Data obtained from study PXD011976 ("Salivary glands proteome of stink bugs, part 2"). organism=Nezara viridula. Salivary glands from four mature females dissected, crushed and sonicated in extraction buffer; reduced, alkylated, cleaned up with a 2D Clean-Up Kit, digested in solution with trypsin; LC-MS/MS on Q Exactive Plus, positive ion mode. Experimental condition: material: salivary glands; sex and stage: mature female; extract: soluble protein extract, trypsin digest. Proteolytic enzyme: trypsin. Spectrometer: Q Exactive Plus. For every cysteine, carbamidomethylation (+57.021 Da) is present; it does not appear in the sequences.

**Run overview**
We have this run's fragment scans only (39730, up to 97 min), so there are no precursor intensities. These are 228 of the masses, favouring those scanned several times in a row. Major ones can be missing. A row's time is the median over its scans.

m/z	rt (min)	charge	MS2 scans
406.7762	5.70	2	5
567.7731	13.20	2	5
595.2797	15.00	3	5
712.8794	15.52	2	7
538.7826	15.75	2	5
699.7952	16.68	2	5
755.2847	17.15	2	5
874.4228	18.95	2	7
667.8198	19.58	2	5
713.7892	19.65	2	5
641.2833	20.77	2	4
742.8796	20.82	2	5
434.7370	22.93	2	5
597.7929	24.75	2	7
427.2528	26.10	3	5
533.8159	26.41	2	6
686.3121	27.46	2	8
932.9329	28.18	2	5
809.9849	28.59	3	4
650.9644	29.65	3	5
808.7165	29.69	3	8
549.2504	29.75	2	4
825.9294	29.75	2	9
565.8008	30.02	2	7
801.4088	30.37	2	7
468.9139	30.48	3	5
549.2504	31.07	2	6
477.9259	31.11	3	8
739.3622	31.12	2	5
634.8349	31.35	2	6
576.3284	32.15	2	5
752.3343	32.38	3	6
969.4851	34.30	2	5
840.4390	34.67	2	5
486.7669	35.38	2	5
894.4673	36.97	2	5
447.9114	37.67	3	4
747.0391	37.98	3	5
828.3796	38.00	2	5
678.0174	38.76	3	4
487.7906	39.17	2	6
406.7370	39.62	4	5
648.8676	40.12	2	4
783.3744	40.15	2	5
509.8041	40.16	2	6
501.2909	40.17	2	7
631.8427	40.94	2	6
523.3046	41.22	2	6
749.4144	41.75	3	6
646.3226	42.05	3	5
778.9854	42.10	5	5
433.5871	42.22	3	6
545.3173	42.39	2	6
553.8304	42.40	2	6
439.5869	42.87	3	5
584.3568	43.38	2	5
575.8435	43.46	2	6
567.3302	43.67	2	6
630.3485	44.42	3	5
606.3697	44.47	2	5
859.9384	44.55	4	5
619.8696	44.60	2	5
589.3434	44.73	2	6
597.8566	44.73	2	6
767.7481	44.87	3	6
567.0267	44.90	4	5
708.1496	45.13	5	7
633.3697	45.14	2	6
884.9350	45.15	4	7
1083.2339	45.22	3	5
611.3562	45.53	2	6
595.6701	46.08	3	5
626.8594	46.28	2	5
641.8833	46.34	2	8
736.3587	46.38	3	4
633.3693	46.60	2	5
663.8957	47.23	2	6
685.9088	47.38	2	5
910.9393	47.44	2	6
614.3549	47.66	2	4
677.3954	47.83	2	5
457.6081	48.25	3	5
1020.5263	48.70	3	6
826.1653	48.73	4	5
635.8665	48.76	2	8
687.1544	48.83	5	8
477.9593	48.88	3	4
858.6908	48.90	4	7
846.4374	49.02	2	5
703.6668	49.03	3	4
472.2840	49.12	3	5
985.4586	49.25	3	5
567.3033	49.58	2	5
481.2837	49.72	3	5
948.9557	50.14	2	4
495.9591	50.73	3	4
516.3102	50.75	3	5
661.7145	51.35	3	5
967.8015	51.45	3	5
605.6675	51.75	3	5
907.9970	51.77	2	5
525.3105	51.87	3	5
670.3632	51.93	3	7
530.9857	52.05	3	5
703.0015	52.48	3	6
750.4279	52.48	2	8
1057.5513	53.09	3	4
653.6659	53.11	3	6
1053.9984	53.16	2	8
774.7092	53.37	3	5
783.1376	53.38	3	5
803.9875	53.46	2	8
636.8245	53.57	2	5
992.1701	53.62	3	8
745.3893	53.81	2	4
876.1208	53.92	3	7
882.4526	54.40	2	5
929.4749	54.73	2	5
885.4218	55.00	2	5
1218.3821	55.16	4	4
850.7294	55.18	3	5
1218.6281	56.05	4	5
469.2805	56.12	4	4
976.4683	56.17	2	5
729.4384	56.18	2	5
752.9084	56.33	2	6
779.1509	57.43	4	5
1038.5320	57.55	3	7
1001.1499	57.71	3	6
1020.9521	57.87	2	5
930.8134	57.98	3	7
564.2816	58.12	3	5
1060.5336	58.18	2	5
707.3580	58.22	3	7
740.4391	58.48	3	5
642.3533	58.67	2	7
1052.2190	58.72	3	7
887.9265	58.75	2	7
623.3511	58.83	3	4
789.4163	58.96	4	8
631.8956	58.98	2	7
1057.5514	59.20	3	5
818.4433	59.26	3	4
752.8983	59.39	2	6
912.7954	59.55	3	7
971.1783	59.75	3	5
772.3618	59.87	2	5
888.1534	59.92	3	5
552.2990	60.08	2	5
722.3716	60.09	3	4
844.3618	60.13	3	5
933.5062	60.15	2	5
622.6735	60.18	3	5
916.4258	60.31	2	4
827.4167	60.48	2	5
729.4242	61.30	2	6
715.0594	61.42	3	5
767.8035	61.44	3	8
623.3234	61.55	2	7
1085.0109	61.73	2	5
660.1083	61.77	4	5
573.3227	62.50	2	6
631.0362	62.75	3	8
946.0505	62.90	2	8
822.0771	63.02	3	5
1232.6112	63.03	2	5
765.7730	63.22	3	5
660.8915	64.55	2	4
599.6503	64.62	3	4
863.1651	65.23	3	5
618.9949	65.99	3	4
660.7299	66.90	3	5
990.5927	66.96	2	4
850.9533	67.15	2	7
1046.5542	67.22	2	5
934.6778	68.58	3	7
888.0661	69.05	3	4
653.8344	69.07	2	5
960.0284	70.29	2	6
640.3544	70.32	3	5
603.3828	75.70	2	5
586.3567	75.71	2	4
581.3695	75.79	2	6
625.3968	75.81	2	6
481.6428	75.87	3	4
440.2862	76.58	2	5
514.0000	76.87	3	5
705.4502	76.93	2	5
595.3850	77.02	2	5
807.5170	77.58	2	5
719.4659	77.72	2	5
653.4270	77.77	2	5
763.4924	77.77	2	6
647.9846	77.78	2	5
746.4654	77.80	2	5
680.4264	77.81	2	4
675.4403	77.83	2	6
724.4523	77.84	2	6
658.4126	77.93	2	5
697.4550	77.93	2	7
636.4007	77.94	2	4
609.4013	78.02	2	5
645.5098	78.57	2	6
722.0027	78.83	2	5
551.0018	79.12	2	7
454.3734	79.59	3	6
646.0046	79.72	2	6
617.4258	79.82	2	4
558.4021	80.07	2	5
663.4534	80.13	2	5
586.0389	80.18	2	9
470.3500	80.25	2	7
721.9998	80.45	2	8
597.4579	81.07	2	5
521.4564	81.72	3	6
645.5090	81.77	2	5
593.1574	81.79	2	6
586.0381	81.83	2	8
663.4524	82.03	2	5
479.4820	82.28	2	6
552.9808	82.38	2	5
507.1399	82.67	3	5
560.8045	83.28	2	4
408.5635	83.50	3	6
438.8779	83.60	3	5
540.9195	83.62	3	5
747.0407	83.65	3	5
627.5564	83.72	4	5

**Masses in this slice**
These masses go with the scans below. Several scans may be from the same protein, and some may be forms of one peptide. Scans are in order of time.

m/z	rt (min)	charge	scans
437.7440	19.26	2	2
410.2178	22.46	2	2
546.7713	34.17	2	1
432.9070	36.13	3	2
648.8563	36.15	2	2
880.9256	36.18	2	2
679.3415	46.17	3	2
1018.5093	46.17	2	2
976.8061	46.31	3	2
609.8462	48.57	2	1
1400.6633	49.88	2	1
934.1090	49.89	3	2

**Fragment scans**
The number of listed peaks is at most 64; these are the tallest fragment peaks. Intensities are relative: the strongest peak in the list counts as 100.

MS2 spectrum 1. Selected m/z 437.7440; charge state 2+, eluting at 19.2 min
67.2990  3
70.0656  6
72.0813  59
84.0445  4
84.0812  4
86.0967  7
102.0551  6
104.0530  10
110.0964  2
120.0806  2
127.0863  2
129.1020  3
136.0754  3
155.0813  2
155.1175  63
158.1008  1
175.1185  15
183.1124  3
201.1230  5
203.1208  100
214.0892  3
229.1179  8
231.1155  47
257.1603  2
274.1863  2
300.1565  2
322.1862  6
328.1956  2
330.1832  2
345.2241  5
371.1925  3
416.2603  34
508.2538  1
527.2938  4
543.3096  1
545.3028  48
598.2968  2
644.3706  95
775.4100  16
Interpreted peaks: 175.1185 -> y1+, 274.1863 -> y2+, 345.2241 -> y3+, 416.2603 -> y4+, 545.3028 -> y5+, 644.3706 -> y6+, 775.4100 -> y7+, 231.1155 -> b2+, 330.1832 -> b3+, 257.1603 -> y2-NH3+, 328.1956 -> y3-NH3+, 527.2938 -> y5-H2O+, 203.1208 -> a2+, 201.1230 -> int VE-CO, 229.1179 -> int VE, 300.1565 -> int VEA, 371.1925 -> int VEAA, 72.0813 -> imm. V, 84.0445 -> imm. E-H2O, 102.0551 -> imm. E, 104.0530 -> imm. M
Candidate peptides:
1. VMVEAAVR, 99%

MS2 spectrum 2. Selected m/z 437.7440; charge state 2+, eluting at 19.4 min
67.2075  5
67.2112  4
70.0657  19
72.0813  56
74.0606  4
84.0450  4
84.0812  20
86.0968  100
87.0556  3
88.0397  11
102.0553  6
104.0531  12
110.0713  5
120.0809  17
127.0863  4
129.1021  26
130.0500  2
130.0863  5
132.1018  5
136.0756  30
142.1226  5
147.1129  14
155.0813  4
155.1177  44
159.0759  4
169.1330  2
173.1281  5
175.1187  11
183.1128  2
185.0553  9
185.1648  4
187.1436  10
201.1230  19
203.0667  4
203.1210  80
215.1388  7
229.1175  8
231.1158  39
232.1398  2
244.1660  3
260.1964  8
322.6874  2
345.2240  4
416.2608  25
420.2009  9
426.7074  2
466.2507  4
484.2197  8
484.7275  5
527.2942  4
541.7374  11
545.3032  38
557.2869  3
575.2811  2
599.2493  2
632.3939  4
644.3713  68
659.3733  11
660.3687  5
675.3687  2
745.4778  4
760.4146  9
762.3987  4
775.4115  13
The same precursor as scan 1 and at about the same time. The peaks in common include that scan's b2+, y1+, y3+, y4+, y5+, y6+ and y7+.
Interpreted peaks: 175.1187 -> y1+, 345.2240 -> y3+, 416.2608 -> y4+, 545.3032 -> y5+, 644.3713 -> y6+, 322.6874 -> y6++, 775.4115 -> y7+, 231.1158 -> b2+, 527.2942 -> y5-H2O+, 203.1210 -> a2+, 201.1230 -> int VE-CO, 229.1175 -> int VE, 72.0813 -> imm. V, 84.0450 -> imm. E-H2O, 102.0553 -> imm. E, 104.0531 -> imm. M
Candidate peptides:
1. VMVEAAVR, 99%

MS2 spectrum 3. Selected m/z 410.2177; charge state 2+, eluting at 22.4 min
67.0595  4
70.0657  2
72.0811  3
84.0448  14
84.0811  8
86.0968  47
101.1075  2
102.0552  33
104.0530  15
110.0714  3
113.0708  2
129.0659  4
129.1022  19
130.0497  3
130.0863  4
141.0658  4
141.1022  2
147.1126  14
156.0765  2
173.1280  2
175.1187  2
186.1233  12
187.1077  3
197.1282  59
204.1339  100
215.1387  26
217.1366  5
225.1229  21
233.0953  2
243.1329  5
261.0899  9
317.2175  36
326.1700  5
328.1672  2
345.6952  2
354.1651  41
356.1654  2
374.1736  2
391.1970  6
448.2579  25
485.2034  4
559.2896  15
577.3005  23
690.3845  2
Interpreted peaks: 147.1126 -> y1+, 204.1339 -> y2+, 317.2175 -> y3+, 448.2579 -> y4+, 577.3005 -> y5+, 690.3845 -> y6+, 345.6952 -> y6++, 243.1329 -> b2+, 129.1022 -> y1-H2O+, 130.0863 -> y1-NH3+, 186.1233 -> y2-H2O+, 187.1077 -> y2-NH3+, 559.2896 -> y5-H2O+, 225.1229 -> b2-H2O+, 354.1651 -> b3-H2O+, 485.2034 -> b4-H2O+, 102.0552 -> a1+, 215.1387 -> a2+, 233.0953 -> int EM-CO, 261.0899 -> int EM, 356.1654 -> int LEM-H2O, 374.1736 -> int LEM, 84.0448 -> imm. E-H2O, 84.0811 -> imm. K-NH3, 86.0968 -> imm. L/I, 101.1075 -> imm. K, 104.0530 -> imm. M
Candidate peptides:
1. ELEMIGK, 99%

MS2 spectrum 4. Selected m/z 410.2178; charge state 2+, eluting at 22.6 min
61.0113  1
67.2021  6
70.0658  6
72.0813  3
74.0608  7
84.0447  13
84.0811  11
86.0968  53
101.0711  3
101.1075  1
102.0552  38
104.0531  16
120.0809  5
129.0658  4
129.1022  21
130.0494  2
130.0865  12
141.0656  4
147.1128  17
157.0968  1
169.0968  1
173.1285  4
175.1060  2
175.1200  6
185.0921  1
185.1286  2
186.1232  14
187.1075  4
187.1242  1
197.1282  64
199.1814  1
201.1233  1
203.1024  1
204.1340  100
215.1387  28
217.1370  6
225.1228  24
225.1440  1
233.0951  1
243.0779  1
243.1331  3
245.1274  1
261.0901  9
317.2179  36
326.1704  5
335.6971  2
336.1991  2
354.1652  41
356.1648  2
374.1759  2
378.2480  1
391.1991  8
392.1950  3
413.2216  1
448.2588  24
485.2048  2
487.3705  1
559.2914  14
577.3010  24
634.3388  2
Same precursor as scan 3 and at about the same time. Recurring here: scan 3's b2+, y1+, y2+, y3+, y4+ and y5+.
Interpreted peaks: 147.1128 -> y1+, 204.1340 -> y2+, 317.2179 -> y3+, 448.2588 -> y4+, 577.3010 -> y5+, 243.1331 -> b2+, 129.1022 -> y1-H2O+, 130.0865 -> y1-NH3+, 186.1232 -> y2-H2O+, 187.1075 -> y2-NH3+, 559.2914 -> y5-H2O+, 225.1228 -> b2-H2O+, 354.1652 -> b3-H2O+, 485.2048 -> b4-H2O+, 102.0552 -> a1+, 215.1387 -> a2+, 233.0951 -> int EM-CO, 243.0779 -> int EM-H2O, 261.0901 -> int EM, 356.1648 -> int LEM-H2O, 374.1759 -> int LEM, 84.0447 -> imm. E-H2O, 84.0811 -> imm. K-NH3, 86.0968 -> imm. L/I, 101.1075 -> imm. K, 104.0531 -> imm. M, 187.1242 -> y2-H2O+ M+1
Candidate peptides:
1. ELEMIGK, 99%

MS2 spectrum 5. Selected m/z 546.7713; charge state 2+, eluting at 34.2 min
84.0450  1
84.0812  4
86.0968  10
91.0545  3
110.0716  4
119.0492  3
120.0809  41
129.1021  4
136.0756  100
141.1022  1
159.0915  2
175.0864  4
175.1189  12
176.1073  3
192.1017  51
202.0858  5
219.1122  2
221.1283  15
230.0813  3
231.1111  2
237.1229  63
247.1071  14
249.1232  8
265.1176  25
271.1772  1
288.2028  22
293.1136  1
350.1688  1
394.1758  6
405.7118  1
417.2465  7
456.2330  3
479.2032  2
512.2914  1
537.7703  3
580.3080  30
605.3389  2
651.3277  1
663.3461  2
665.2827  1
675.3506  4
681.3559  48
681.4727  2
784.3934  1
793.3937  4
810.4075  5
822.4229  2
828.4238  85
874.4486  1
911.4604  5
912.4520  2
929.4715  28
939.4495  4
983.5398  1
Interpreted peaks: 175.1189 -> y1+, 288.2028 -> y2+, 417.2465 -> y3+, 580.3080 -> y4+, 681.3559 -> y5+, 828.4238 -> y6+, 929.4715 -> y7+, 265.1176 -> b2+, 271.1772 -> y2-NH3+, 663.3461 -> y5-H2O+, 810.4075 -> y6-H2O+, 405.7118 -> y6-H2O++, 911.4604 -> y7-H2O+, 912.4520 -> y7-NH3+, 456.2330 -> y7-H2O++, 247.1071 -> b2-H2O+, 394.1758 -> b3-H2O+, 237.1229 -> a2+, 537.7703 -> p-H2O++, 221.1283 -> int TF-CO, 231.1111 -> int TF-H2O, 249.1232 -> int TF, 293.1136 -> int YE, 350.1688 -> int TFT, 84.0450 -> imm. E-H2O, 86.0968 -> imm. L/I, 120.0809 -> imm. F, 136.0756 -> imm. Y
Candidate peptides:
1. YTFTYELR, 99%

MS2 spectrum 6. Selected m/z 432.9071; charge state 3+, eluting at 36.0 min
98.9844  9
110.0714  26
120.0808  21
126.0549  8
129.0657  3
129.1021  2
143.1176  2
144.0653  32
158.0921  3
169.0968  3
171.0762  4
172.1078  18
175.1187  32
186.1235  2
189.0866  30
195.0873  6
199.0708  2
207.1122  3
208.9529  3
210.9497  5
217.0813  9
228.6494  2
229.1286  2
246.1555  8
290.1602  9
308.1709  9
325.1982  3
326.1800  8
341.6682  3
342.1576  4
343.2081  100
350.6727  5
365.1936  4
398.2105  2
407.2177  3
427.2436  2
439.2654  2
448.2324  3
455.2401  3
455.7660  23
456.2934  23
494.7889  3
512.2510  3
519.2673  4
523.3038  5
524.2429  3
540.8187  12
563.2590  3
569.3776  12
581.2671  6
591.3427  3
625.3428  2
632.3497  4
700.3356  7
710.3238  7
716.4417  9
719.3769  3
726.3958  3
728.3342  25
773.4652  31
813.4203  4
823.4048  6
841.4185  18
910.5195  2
Interpreted peaks: 175.1187 -> y1+, 246.1555 -> y2+, 343.2081 -> y3+, 172.1078 -> y3++, 456.2934 -> y4+, 228.6494 -> y4++, 569.3776 -> y5+, 716.4417 -> y6+, 773.4652 -> y7+, 910.5195 -> y8+, 455.7660 -> y8++, 540.8187 -> y10++, 591.3427 -> y11++, 217.0813 -> b2+, 524.2429 -> b5+, 581.2671 -> b6+, 728.3342 -> b7+, 841.4185 -> b8+, 158.0921 -> y1-NH3+, 229.1286 -> y2-NH3+, 325.1982 -> y3-H2O+, 326.1800 -> y3-NH3+, 439.2654 -> y4-NH3+, 199.0708 -> b2-H2O+, 563.2590 -> b6-H2O+, 710.3238 -> b7-H2O+, 823.4048 -> b8-H2O+, 189.0866 -> a2+, 700.3356 -> a7+, 813.4203 -> a8+, 169.0968 -> int PA, 195.0873 -> int HG, 308.1709 -> int GLH, 342.1576 -> int HGF, 365.1936 -> int GLHG, 455.2401 -> int LHGF, 110.0714 -> imm. H, 120.0808 -> imm. F
Candidate peptides:
1. DTGLHGFILPAR, 99%

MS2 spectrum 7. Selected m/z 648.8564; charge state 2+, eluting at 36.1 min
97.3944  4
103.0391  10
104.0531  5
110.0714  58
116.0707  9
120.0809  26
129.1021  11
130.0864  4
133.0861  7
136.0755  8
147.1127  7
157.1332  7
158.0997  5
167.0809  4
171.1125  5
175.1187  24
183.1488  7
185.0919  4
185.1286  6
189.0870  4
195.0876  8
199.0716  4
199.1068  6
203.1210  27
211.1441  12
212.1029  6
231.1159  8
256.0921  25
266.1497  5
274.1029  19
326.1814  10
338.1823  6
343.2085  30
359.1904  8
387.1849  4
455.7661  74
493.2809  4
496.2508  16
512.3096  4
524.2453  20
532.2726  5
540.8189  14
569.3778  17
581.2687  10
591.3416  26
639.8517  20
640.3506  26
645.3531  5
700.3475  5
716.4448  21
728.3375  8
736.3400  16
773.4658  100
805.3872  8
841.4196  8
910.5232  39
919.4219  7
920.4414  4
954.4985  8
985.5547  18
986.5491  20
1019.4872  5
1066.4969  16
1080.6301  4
Same neutral mass as scan 6, at another charge and at about the same time. Shared peaks include scan 6's y3+, y5+, y6+, y7+, y8+, y8++, y10++ and y11++.
Interpreted peaks: 175.1187 -> y1+, 343.2085 -> y3+, 569.3778 -> y5+, 716.4448 -> y6+, 773.4658 -> y7+, 910.5232 -> y8+, 455.7661 -> y8++, 512.3096 -> y9++, 1080.6301 -> y10+, 540.8189 -> y10++, 591.3416 -> y11++, 274.1029 -> b3+, 387.1849 -> b4+, 524.2453 -> b5+, 581.2687 -> b6+, 728.3375 -> b7+, 841.4196 -> b8+, 954.4985 -> b9+, 326.1814 -> y3-NH3+, 199.0716 -> b2-H2O+, 256.0921 -> b3-H2O+, 189.0870 -> a2+, 359.1904 -> a4+, 496.2508 -> a5+, 639.8517 -> p-H2O++, 171.1125 -> int GL, 183.1488 -> int LP-CO, 195.0876 -> int HG, 211.1441 -> int LP, 110.0714 -> imm. H, 120.0809 -> imm. F, 640.3506 -> p-H2O++ M+1
Candidate peptides:
1. DTGLHGFILPAR, 99%

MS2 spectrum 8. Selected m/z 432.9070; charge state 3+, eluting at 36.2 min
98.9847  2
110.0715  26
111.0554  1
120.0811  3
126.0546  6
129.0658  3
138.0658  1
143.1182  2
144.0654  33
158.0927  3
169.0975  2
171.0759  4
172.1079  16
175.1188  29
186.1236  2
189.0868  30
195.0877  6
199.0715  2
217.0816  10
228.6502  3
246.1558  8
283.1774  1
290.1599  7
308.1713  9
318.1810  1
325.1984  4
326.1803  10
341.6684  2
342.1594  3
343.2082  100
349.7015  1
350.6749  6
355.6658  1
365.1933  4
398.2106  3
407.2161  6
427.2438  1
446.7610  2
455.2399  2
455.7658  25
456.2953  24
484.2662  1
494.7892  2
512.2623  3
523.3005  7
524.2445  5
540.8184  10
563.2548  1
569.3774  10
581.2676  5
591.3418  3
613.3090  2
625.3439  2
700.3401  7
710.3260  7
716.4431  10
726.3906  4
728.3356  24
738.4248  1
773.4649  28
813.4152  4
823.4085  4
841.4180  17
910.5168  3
The same precursor as scan 6 and at about the same time. Shared peaks include that scan's y4++, y5+, y6+, y7+, y8+, y8++, y10++ and y11++.
Interpreted peaks: 175.1188 -> y1+, 246.1558 -> y2+, 343.2082 -> y3+, 172.1079 -> y3++, 456.2953 -> y4+, 228.6502 -> y4++, 569.3774 -> y5+, 716.4431 -> y6+, 773.4649 -> y7+, 910.5168 -> y8+, 455.7658 -> y8++, 540.8184 -> y10++, 591.3418 -> y11++, 217.0816 -> b2+, 524.2445 -> b5+, 581.2676 -> b6+, 728.3356 -> b7+, 841.4180 -> b8+, 158.0927 -> y1-NH3+, 325.1984 -> y3-H2O+, 326.1803 -> y3-NH3+, 199.0715 -> b2-H2O+, 563.2548 -> b6-H2O+, 710.3260 -> b7-H2O+, 355.6658 -> b7-H2O++, 823.4085 -> b8-H2O+, 189.0868 -> a2+, 700.3401 -> a7+, 169.0975 -> int PA, 195.0877 -> int HG, 308.1713 -> int GLH, 318.1810 -> int GFI, 365.1933 -> int GLHG, 455.2399 -> int LHGF, 110.0715 -> imm. H, 120.0811 -> imm. F
Candidate peptides:
1. DTGLHGFILPAR, 99%

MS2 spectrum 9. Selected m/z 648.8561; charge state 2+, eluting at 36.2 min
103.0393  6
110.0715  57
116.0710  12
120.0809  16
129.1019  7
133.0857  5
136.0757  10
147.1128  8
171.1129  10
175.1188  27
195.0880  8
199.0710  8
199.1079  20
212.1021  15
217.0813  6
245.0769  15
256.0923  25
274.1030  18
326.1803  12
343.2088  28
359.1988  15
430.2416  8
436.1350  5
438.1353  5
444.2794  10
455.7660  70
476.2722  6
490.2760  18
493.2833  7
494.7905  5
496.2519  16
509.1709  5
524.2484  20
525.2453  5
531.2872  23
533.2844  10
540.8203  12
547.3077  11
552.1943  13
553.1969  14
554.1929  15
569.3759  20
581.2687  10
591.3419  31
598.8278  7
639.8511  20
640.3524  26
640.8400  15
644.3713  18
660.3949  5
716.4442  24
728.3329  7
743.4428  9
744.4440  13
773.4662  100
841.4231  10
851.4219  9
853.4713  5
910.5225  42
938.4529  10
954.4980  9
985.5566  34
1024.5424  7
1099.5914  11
Same precursor as scan 7 and at about the same time. The peaks in common include that scan's y3+, y5+, y6+, y7+, y8+, y8++, y10++ and y11++.
Interpreted peaks: 175.1188 -> y1+, 343.2088 -> y3+, 569.3759 -> y5+, 716.4442 -> y6+, 773.4662 -> y7+, 910.5225 -> y8+, 455.7660 -> y8++, 540.8203 -> y10++, 591.3419 -> y11++, 217.0813 -> b2+, 274.1030 -> b3+, 524.2484 -> b5+, 581.2687 -> b6+, 728.3329 -> b7+, 841.4231 -> b8+, 954.4980 -> b9+, 326.1803 -> y3-NH3+, 199.0710 -> b2-H2O+, 256.0923 -> b3-H2O+, 496.2519 -> a5+, 639.8511 -> p-H2O++, 171.1129 -> int GL, 195.0880 -> int HG, 110.0715 -> imm. H, 120.0809 -> imm. F, 640.3524 -> p-H2O++ M+1
Candidate peptides:
1. DTGLHGFILPAR, 99%

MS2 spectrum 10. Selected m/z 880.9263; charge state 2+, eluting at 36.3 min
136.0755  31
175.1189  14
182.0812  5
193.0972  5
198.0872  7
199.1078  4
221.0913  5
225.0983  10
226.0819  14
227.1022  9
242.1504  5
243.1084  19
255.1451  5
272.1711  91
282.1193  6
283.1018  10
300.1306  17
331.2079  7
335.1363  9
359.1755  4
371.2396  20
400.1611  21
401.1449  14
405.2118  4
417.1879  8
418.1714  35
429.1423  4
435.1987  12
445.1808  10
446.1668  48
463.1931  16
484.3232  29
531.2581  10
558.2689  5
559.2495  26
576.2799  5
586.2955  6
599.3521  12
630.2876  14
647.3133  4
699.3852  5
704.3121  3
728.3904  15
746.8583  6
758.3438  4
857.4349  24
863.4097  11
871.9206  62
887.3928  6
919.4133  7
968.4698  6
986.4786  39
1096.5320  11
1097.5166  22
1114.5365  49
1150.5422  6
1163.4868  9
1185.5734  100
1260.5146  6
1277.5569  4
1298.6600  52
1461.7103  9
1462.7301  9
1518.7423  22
Interpreted peaks: none made
Candidate peptides: unknown

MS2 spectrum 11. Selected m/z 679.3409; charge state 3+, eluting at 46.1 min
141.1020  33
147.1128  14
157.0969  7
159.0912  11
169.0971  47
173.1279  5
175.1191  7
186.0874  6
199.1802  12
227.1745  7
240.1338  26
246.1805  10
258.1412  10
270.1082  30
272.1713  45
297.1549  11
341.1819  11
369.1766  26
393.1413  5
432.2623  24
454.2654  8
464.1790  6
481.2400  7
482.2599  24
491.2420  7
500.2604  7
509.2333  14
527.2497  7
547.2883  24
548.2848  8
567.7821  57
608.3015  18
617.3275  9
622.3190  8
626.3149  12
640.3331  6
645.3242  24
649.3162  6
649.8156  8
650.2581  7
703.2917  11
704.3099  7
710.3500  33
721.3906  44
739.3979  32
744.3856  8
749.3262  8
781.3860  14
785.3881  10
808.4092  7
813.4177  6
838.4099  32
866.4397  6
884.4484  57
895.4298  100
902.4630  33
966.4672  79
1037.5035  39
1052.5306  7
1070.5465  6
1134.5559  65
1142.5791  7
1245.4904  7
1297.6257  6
Interpreted peaks: 147.1128 -> y1+, 246.1805 -> y2+, 432.2623 -> y3+, 547.2883 -> y4+, 710.3500 -> y5+, 781.3860 -> y6+, 838.4099 -> y7+, 895.4298 -> y8+, 966.4672 -> y9+, 1037.5035 -> y10+, 1134.5559 -> y11+, 567.7821 -> y11++, 1297.6257 -> y12+, 649.3162 -> y12++, 157.0969 -> b2+, 258.1412 -> b3+, 527.2497 -> b6+, 626.3149 -> b7+, 739.3979 -> b8+, 902.4630 -> b9+, 1070.5465 -> b11+, 240.1338 -> b3-H2O+, 509.2333 -> b6-H2O+, 608.3015 -> b7-H2O+, 721.3906 -> b8-H2O+, 884.4484 -> b9-H2O+, 1052.5306 -> b11-H2O+, 141.1020 -> int PA-CO, 169.0971 -> int PA, 186.0874 -> int AGG, 270.1082 -> int PGD, 297.1549 -> int PAAG, 369.1766 -> int PGDV, 482.2599 -> int PGDVL, 645.3242 -> int PGDVLY, 159.0912 -> imm. W, 649.8156 -> y12++ M+1
Candidate peptides:
1. VGTPGDVLYPAAGGAYDWVK, 99%

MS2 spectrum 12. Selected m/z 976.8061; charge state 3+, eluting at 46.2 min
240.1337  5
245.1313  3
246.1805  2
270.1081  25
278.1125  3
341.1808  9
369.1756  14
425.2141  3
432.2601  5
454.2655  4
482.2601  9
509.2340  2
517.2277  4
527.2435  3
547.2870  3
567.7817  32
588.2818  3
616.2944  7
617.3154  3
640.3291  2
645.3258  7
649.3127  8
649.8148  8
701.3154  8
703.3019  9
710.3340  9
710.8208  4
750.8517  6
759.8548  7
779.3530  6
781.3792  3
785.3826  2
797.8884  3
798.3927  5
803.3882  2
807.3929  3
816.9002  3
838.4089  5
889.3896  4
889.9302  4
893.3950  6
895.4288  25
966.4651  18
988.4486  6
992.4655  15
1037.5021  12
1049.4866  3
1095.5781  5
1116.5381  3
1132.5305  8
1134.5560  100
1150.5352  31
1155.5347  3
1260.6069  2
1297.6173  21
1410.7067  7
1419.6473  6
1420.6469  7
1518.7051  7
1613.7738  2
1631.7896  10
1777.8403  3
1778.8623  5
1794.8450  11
Relative to scan 11, the neutral mass is about 892.40 Da heavier. Shared peaks include that scan's y7+, y8+, y9+, y10+, y11+, y11++, y12+ and y12++. Shifted by that mass: scan 11's b2+ to 1049.4866 (b10+ here), b3+ to 1150.5352 (b11+ here), b6+ to 1419.6473 (b14+ here), b7+ to 1518.7051 (b15+ here), b8+ to 1631.7896 (b16+ here).
Interpreted peaks: 246.1805 -> y2+, 432.2601 -> y3+, 547.2870 -> y4+, 781.3792 -> y6+, 838.4089 -> y7+, 895.4288 -> y8+, 966.4651 -> y9+, 1037.5021 -> y10+, 1134.5560 -> y11+, 567.7817 -> y11++, 1297.6173 -> y12+, 649.3127 -> y12++, 1410.7067 -> y13+, 1778.8623 -> y17+, 517.2277 -> b5+, 616.2944 -> b6+, 779.3530 -> b7+, 893.3950 -> b8+, 992.4655 -> b9+, 1049.4866 -> b10+, 1150.5352 -> b11+, 1419.6473 -> b14+, 1518.7051 -> b15+, 759.8548 -> b15++, 1631.7896 -> b16+, 1794.8450 -> b17+, 1116.5381 -> y11-H2O+, 1132.5305 -> b11-H2O+, 701.3154 -> b14-H2O++, 750.8517 -> b15-H2O++, 1613.7738 -> b16-H2O+, 807.3929 -> b16-H2O++, 240.1337 -> int PAA, 270.1081 -> int PGD, 278.1125 -> int YN, 369.1756 -> int PGDV, 425.2141 -> int PAAGGA, 482.2601 -> int PGDVL, 645.3258 -> int PGDVLY, 649.8148 -> y12++ M+1, 1420.6469 -> b14+ M+1
Candidate peptides:
1. KSDGEVYNVGTPGDVLYPAAGGAYDWVK, 99%

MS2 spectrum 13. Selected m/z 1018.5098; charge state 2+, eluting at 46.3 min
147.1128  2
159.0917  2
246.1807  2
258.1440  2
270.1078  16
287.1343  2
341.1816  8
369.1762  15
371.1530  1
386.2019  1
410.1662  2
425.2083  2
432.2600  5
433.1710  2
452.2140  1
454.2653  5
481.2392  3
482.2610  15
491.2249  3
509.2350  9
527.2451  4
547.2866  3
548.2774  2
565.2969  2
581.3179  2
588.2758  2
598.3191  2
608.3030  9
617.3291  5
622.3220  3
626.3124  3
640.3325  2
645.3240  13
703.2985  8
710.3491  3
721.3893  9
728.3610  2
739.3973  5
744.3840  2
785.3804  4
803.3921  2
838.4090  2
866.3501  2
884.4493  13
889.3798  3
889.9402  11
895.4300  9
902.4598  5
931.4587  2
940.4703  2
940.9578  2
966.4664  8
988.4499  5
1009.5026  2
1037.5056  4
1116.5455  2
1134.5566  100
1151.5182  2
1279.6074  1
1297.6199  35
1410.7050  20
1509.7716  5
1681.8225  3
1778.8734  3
The same neutral mass as scan 11, in a different charge state and at about the same time. Shared peaks include that scan's y4+, y5+, y7+, y8+, y9+, y10+, y11+ and y12+.
Interpreted peaks: 147.1128 -> y1+, 246.1807 -> y2+, 432.2600 -> y3+, 547.2866 -> y4+, 710.3491 -> y5+, 838.4090 -> y7+, 895.4300 -> y8+, 966.4664 -> y9+, 1037.5056 -> y10+, 1134.5566 -> y11+, 1297.6199 -> y12+, 1410.7050 -> y13+, 1509.7716 -> y14+, 1681.8225 -> y16+, 1778.8734 -> y17+, 889.9402 -> y17++, 940.4703 -> y18++, 258.1440 -> b3+, 527.2451 -> b6+, 626.3124 -> b7+, 739.3973 -> b8+, 902.4598 -> b9+, 1116.5455 -> y11-H2O+, 1279.6074 -> y12-H2O+, 931.4587 -> y18-H2O++, 509.2350 -> b6-H2O+, 608.3030 -> b7-H2O+, 721.3893 -> b8-H2O+, 884.4493 -> b9-H2O+, 598.3191 -> a7+, 1009.5026 -> p-H2O++, 270.1078 -> int PGD, 369.1762 -> int PGDV, 371.1530 -> int TPGD, 482.2610 -> int PGDVL, 645.3240 -> int PGDVLY, 159.0917 -> imm. W
Candidate peptides:
1. VGTPGDVLYPAAGGAYDWVK, 99%

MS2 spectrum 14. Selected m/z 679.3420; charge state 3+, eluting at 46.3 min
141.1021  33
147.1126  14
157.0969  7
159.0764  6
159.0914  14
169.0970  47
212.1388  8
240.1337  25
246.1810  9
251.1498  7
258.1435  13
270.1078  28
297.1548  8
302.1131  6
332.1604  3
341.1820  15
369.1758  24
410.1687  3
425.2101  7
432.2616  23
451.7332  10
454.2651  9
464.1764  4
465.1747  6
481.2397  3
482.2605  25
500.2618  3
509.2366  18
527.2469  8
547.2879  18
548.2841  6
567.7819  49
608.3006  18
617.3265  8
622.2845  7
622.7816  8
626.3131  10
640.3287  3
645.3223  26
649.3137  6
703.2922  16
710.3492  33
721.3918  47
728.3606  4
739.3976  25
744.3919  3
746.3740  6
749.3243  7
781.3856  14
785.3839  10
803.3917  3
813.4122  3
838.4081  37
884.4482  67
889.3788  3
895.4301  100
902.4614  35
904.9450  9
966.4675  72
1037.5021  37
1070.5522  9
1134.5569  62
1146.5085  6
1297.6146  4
The same neutral mass as scan 13, at another charge and at about the same time. Recurring here: that scan's y4+, y5+, y7+, y8+, y9+, y10+, y11+ and y12+.
Interpreted peaks: 147.1126 -> y1+, 246.1810 -> y2+, 432.2616 -> y3+, 547.2879 -> y4+, 710.3492 -> y5+, 781.3856 -> y6+, 838.4081 -> y7+, 895.4301 -> y8+, 966.4675 -> y9+, 1037.5021 -> y10+, 1134.5569 -> y11+, 567.7819 -> y11++, 1297.6146 -> y12+, 649.3137 -> y12++, 157.0969 -> b2+, 258.1435 -> b3+, 527.2469 -> b6+, 626.3131 -> b7+, 739.3976 -> b8+, 902.4614 -> b9+, 1070.5522 -> b11+, 240.1337 -> b3-H2O+, 509.2366 -> b6-H2O+, 608.3006 -> b7-H2O+, 721.3918 -> b8-H2O+, 884.4482 -> b9-H2O+, 141.1021 -> int PA-CO, 159.0764 -> int GT, 169.0970 -> int PA, 270.1078 -> int PGD, 297.1548 -> int PAAG, 302.1131 -> int DW, 332.1604 -> int YPA, 369.1758 -> int PGDV, 465.1747 -> int YDW, 482.2605 -> int PGDVL, 645.3223 -> int PGDVLY, 159.0914 -> imm. W
Candidate peptides:
1. VGTPGDVLYPAAGGAYDWVK, 99%

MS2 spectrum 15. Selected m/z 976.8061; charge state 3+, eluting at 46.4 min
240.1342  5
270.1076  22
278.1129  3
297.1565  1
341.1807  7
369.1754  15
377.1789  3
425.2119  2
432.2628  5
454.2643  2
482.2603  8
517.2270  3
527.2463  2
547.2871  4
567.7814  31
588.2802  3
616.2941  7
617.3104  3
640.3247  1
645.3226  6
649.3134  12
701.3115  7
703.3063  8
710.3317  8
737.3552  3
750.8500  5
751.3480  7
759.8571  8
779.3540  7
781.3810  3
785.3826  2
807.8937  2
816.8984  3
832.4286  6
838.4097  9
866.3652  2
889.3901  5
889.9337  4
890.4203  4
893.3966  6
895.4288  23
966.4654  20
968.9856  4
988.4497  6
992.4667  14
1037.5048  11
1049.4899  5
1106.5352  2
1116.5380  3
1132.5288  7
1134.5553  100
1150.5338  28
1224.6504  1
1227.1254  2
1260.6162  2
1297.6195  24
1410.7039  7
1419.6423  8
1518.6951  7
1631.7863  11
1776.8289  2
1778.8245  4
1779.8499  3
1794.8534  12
Same precursor as scan 12 and at about the same time. Recurring here: that scan's y8+, y9+, y10+, y11+, y11++, y12+, y12++ and y13+.
Interpreted peaks: 432.2628 -> y3+, 547.2871 -> y4+, 781.3810 -> y6+, 838.4097 -> y7+, 895.4288 -> y8+, 966.4654 -> y9+, 1037.5048 -> y10+, 1134.5553 -> y11+, 567.7814 -> y11++, 1297.6195 -> y12+, 649.3134 -> y12++, 1410.7039 -> y13+, 889.9337 -> y17++, 517.2270 -> b5+, 616.2941 -> b6+, 779.3540 -> b7+, 893.3966 -> b8+, 992.4667 -> b9+, 1049.4899 -> b10+, 1150.5338 -> b11+, 1419.6423 -> b14+, 1518.6951 -> b15+, 759.8571 -> b15++, 1631.7863 -> b16+, 1794.8534 -> b17+, 1116.5380 -> y11-H2O+, 1132.5288 -> b11-H2O+, 701.3115 -> b14-H2O++, 750.8500 -> b15-H2O++, 751.3480 -> b15-NH3++, 807.8937 -> b16-NH3++, 1776.8289 -> b17-H2O+, 240.1342 -> int PAA, 270.1076 -> int PGD, 278.1129 -> int YN, 297.1565 -> int PAAG, 369.1754 -> int PGDV, 377.1789 -> int VYN, 425.2119 -> int PAAGGA, 482.2603 -> int PGDVL, 645.3226 -> int PGDVLY
Candidate peptides:
1. KSDGEVYNVGTPGDVLYPAAGGAYDWVK, 99%

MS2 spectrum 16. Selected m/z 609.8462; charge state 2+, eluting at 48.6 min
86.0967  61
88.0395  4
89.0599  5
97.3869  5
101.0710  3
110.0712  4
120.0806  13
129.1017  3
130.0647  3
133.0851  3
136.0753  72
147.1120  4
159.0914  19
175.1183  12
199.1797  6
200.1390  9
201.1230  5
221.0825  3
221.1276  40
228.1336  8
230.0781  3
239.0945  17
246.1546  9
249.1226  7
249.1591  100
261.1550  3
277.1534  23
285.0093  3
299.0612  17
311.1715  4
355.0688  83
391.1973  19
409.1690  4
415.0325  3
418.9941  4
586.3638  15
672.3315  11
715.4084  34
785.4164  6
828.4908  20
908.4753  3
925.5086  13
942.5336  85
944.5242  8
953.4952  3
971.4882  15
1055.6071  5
Interpreted peaks: 175.1183 -> y1+, 246.1546 -> y2+, 586.3638 -> y5+, 715.4084 -> y6+, 828.4908 -> y7+, 942.5336 -> y8+, 1055.6071 -> y9+, 277.1534 -> b2+, 391.1973 -> b3+, 925.5086 -> y8-NH3+, 249.1591 -> a2+, 200.1390 -> int IN-CO, 228.1336 -> int IN, 86.0967 -> imm. L/I, 136.0753 -> imm. Y
Candidate peptides:
1. YINLENLLAR, 99%

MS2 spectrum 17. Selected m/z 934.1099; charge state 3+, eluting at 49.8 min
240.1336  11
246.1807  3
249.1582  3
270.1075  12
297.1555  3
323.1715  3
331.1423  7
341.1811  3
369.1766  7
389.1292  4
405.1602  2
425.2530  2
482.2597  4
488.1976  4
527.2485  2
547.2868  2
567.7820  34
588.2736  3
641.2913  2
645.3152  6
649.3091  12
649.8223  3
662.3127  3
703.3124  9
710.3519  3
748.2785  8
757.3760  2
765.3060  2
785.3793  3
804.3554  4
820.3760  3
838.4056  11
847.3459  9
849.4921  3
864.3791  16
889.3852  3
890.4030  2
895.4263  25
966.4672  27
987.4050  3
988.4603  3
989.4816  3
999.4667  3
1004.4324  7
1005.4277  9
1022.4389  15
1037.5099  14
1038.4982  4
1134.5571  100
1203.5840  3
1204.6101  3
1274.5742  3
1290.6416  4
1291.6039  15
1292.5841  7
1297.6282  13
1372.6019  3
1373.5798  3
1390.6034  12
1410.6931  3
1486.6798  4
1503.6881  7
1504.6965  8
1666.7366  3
Relative to scan 12, the neutral mass is about 128.09 Da lighter. The peaks in common include that scan's y8+, y9+, y10+, y11+, y11++, y12+, y12++ and y13+. Shifted by that mass: scan 12's b5+ to 389.1292 (b4+ here), b6+ to 488.1976 (b5+ here), b8+ to 765.3060 (b7+ here), b9+ to 864.3791 (b8+ here), b11+ to 1022.4389 (b10+ here).
Interpreted peaks: 246.1807 -> y2+, 547.2868 -> y4+, 710.3519 -> y5+, 838.4056 -> y7+, 895.4263 -> y8+, 966.4672 -> y9+, 1037.5099 -> y10+, 1134.5571 -> y11+, 567.7820 -> y11++, 1297.6282 -> y12+, 649.3091 -> y12++, 1410.6931 -> y13+, 389.1292 -> b4+, 488.1976 -> b5+, 765.3060 -> b7+, 864.3791 -> b8+, 1022.4389 -> b10+, 1390.6034 -> b14+, 1503.6881 -> b15+, 1666.7366 -> b16+, 1290.6416 -> y25-H2O++, 748.2785 -> b7-NH3+, 847.3459 -> b8-NH3+, 1004.4324 -> b10-H2O+, 1005.4277 -> b10-NH3+, 1372.6019 -> b14-H2O+, 1373.5798 -> b14-NH3+, 1486.6798 -> b15-NH3+, 240.1336 -> int PAA, 270.1075 -> int PGD, 297.1555 -> int PAAG, 369.1766 -> int PGDV, 482.2597 -> int PGDVL, 1504.6965 -> b15+ M+1
Candidate peptides:
1. SDGEVYNVGTPGDVLYPAAGGAYDWVK, 99%

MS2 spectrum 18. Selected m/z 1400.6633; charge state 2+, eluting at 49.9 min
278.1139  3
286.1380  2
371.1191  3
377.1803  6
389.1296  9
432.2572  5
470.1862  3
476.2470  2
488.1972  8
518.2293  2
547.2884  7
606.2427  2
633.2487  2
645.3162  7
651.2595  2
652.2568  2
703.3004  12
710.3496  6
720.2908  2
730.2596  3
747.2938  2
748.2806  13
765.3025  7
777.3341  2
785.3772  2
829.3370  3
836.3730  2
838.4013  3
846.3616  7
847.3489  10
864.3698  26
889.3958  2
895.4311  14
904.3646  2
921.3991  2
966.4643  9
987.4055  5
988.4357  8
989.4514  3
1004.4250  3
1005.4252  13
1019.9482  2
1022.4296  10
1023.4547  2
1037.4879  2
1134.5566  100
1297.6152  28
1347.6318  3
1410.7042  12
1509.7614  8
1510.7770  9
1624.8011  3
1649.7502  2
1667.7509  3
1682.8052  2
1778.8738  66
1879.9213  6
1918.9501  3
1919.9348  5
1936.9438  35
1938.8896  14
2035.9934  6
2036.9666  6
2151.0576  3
The same neutral mass as scan 17, at another charge and at about the same time. The peaks in common include that scan's y5+, y7+, y8+, y9+, y10+, y11+, y12+ and y13+.
Interpreted peaks: 432.2572 -> y3+, 547.2884 -> y4+, 710.3496 -> y5+, 838.4013 -> y7+, 895.4311 -> y8+, 966.4643 -> y9+, 1037.4879 -> y10+, 1134.5566 -> y11+, 1297.6152 -> y12+, 1410.7042 -> y13+, 1509.7614 -> y14+, 1624.8011 -> y15+, 1778.8738 -> y17+, 1879.9213 -> y18+, 1936.9438 -> y19+, 2035.9934 -> y20+, 389.1296 -> b4+, 488.1972 -> b5+, 651.2595 -> b6+, 765.3025 -> b7+, 864.3698 -> b8+, 921.3991 -> b9+, 1022.4296 -> b10+, 1918.9501 -> y19-H2O+, 1919.9348 -> y19-NH3+, 371.1191 -> b4-H2O+, 470.1862 -> b5-H2O+, 633.2487 -> b6-H2O+, 747.2938 -> b7-H2O+, 748.2806 -> b7-NH3+, 846.3616 -> b8-H2O+, 847.3489 -> b8-NH3+, 904.3646 -> b9-NH3+, 1004.4250 -> b10-H2O+, 1005.4252 -> b10-NH3+, 1649.7502 -> b16-NH3+, 836.3730 -> a8+, 278.1139 -> int YN, 286.1380 -> int GEV, 377.1803 -> int VYN, 476.2470 -> int VYNV, 1510.7770 -> y14+ M+1
Candidate peptides:
1. SDGEVYNVGTPGDVLYPAAGGAYDWVK, 99%

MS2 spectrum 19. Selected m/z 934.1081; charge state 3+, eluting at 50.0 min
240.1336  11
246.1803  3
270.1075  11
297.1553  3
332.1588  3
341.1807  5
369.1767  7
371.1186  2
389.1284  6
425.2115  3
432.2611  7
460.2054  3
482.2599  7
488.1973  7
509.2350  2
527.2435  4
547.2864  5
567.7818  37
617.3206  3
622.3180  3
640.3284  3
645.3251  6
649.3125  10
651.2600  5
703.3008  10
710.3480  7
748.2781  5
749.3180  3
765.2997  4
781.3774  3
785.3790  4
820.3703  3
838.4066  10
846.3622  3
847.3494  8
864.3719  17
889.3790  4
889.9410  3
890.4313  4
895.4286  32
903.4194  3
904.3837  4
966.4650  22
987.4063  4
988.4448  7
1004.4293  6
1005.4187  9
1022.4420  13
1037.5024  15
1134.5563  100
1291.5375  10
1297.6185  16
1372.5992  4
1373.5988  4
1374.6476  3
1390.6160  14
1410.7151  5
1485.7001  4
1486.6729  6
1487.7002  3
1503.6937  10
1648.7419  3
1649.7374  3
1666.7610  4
Same precursor as scan 17 and at about the same time. Shared peaks include scan 17's y7+, y8+, y9+, y10+, y11+, y11++, y12+ and y12++.
Interpreted peaks: 246.1803 -> y2+, 432.2611 -> y3+, 547.2864 -> y4+, 710.3480 -> y5+, 838.4066 -> y7+, 895.4286 -> y8+, 966.4650 -> y9+, 1037.5024 -> y10+, 1134.5563 -> y11+, 567.7818 -> y11++, 1297.6185 -> y12+, 649.3125 -> y12++, 889.9410 -> y17++, 389.1284 -> b4+, 488.1973 -> b5+, 651.2600 -> b6+, 765.2997 -> b7+, 864.3719 -> b8+, 1022.4420 -> b10+, 1291.5375 -> b13+, 1390.6160 -> b14+, 1503.6937 -> b15+, 1666.7610 -> b16+, 371.1186 -> b4-H2O+, 748.2781 -> b7-NH3+, 846.3622 -> b8-H2O+, 847.3494 -> b8-NH3+, 1004.4293 -> b10-H2O+, 1005.4187 -> b10-NH3+, 1372.5992 -> b14-H2O+, 1486.6729 -> b15-NH3+, 1648.7419 -> b16-H2O+, 1649.7374 -> b16-NH3+, 460.2054 -> a5+, 240.1336 -> int PAA, 270.1075 -> int PGD, 297.1553 -> int PAAG, 332.1588 -> int YPA, 369.1767 -> int PGDV, 425.2115 -> int PAAGGA, 482.2599 -> int PGDVL, 645.3251 -> int PGDVLY, 1373.5988 -> b14-H2O+ M+1
Candidate peptides:
1. SDGEVYNVGTPGDVLYPAAGGAYDWVK, 99%

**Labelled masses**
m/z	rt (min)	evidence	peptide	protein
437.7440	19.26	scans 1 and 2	VMVEAAVR	Peptidase M14 domain-containing protein (A0A9P0MRF5)
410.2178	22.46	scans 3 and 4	ELEMIGK	Peptidase M14 domain-containing protein (A0A9P0MRF5)
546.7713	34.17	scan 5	YTFTYELR	Peptidase M14 domain-containing protein (A0A9P0MRF5)
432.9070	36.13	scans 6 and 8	DTGLHGFILPAR	Peptidase M14 domain-containing protein (A0A9P0MRF5)
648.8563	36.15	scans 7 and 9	DTGLHGFILPAR	Peptidase M14 domain-containing protein (A0A9P0MRF5)
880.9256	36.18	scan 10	no label	-
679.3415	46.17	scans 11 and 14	VGTPGDVLYPAAGGAYDWVK	Peptidase M14 domain-containing protein (A0A9P0MRF5)
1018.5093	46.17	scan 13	VGTPGDVLYPAAGGAYDWVK	Peptidase M14 domain-containing protein (A0A9P0MRF5)
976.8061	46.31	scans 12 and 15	KSDGEVYNVGTPGDVLYPAAGGAYDWVK	Peptidase M14 domain-containing protein (A0A9P0MRF5)
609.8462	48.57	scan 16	YINLENLLAR	WD40 repeat-containing protein SMU1 (A0A9P0MXX6)
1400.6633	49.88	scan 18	SDGEVYNVGTPGDVLYPAAGGAYDWVK	Peptidase M14 domain-containing protein (A0A9P0MRF5)
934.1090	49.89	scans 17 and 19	SDGEVYNVGTPGDVLYPAAGGAYDWVK	Peptidase M14 domain-containing protein (A0A9P0MRF5)

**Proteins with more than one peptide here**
- Scans 1, 2, 3, 4, 5, 6, 7, 8, 9, 11, 12, 13, 14, 15, 17, 18 and 19: 7 peptides of Peptidase M14 domain-containing protein (NEZAVI_LOCUS11112, A0A9P0MRF5). These scans cover residues 316-322, 330-357, 364-383 and 398-405 of its 408 residues.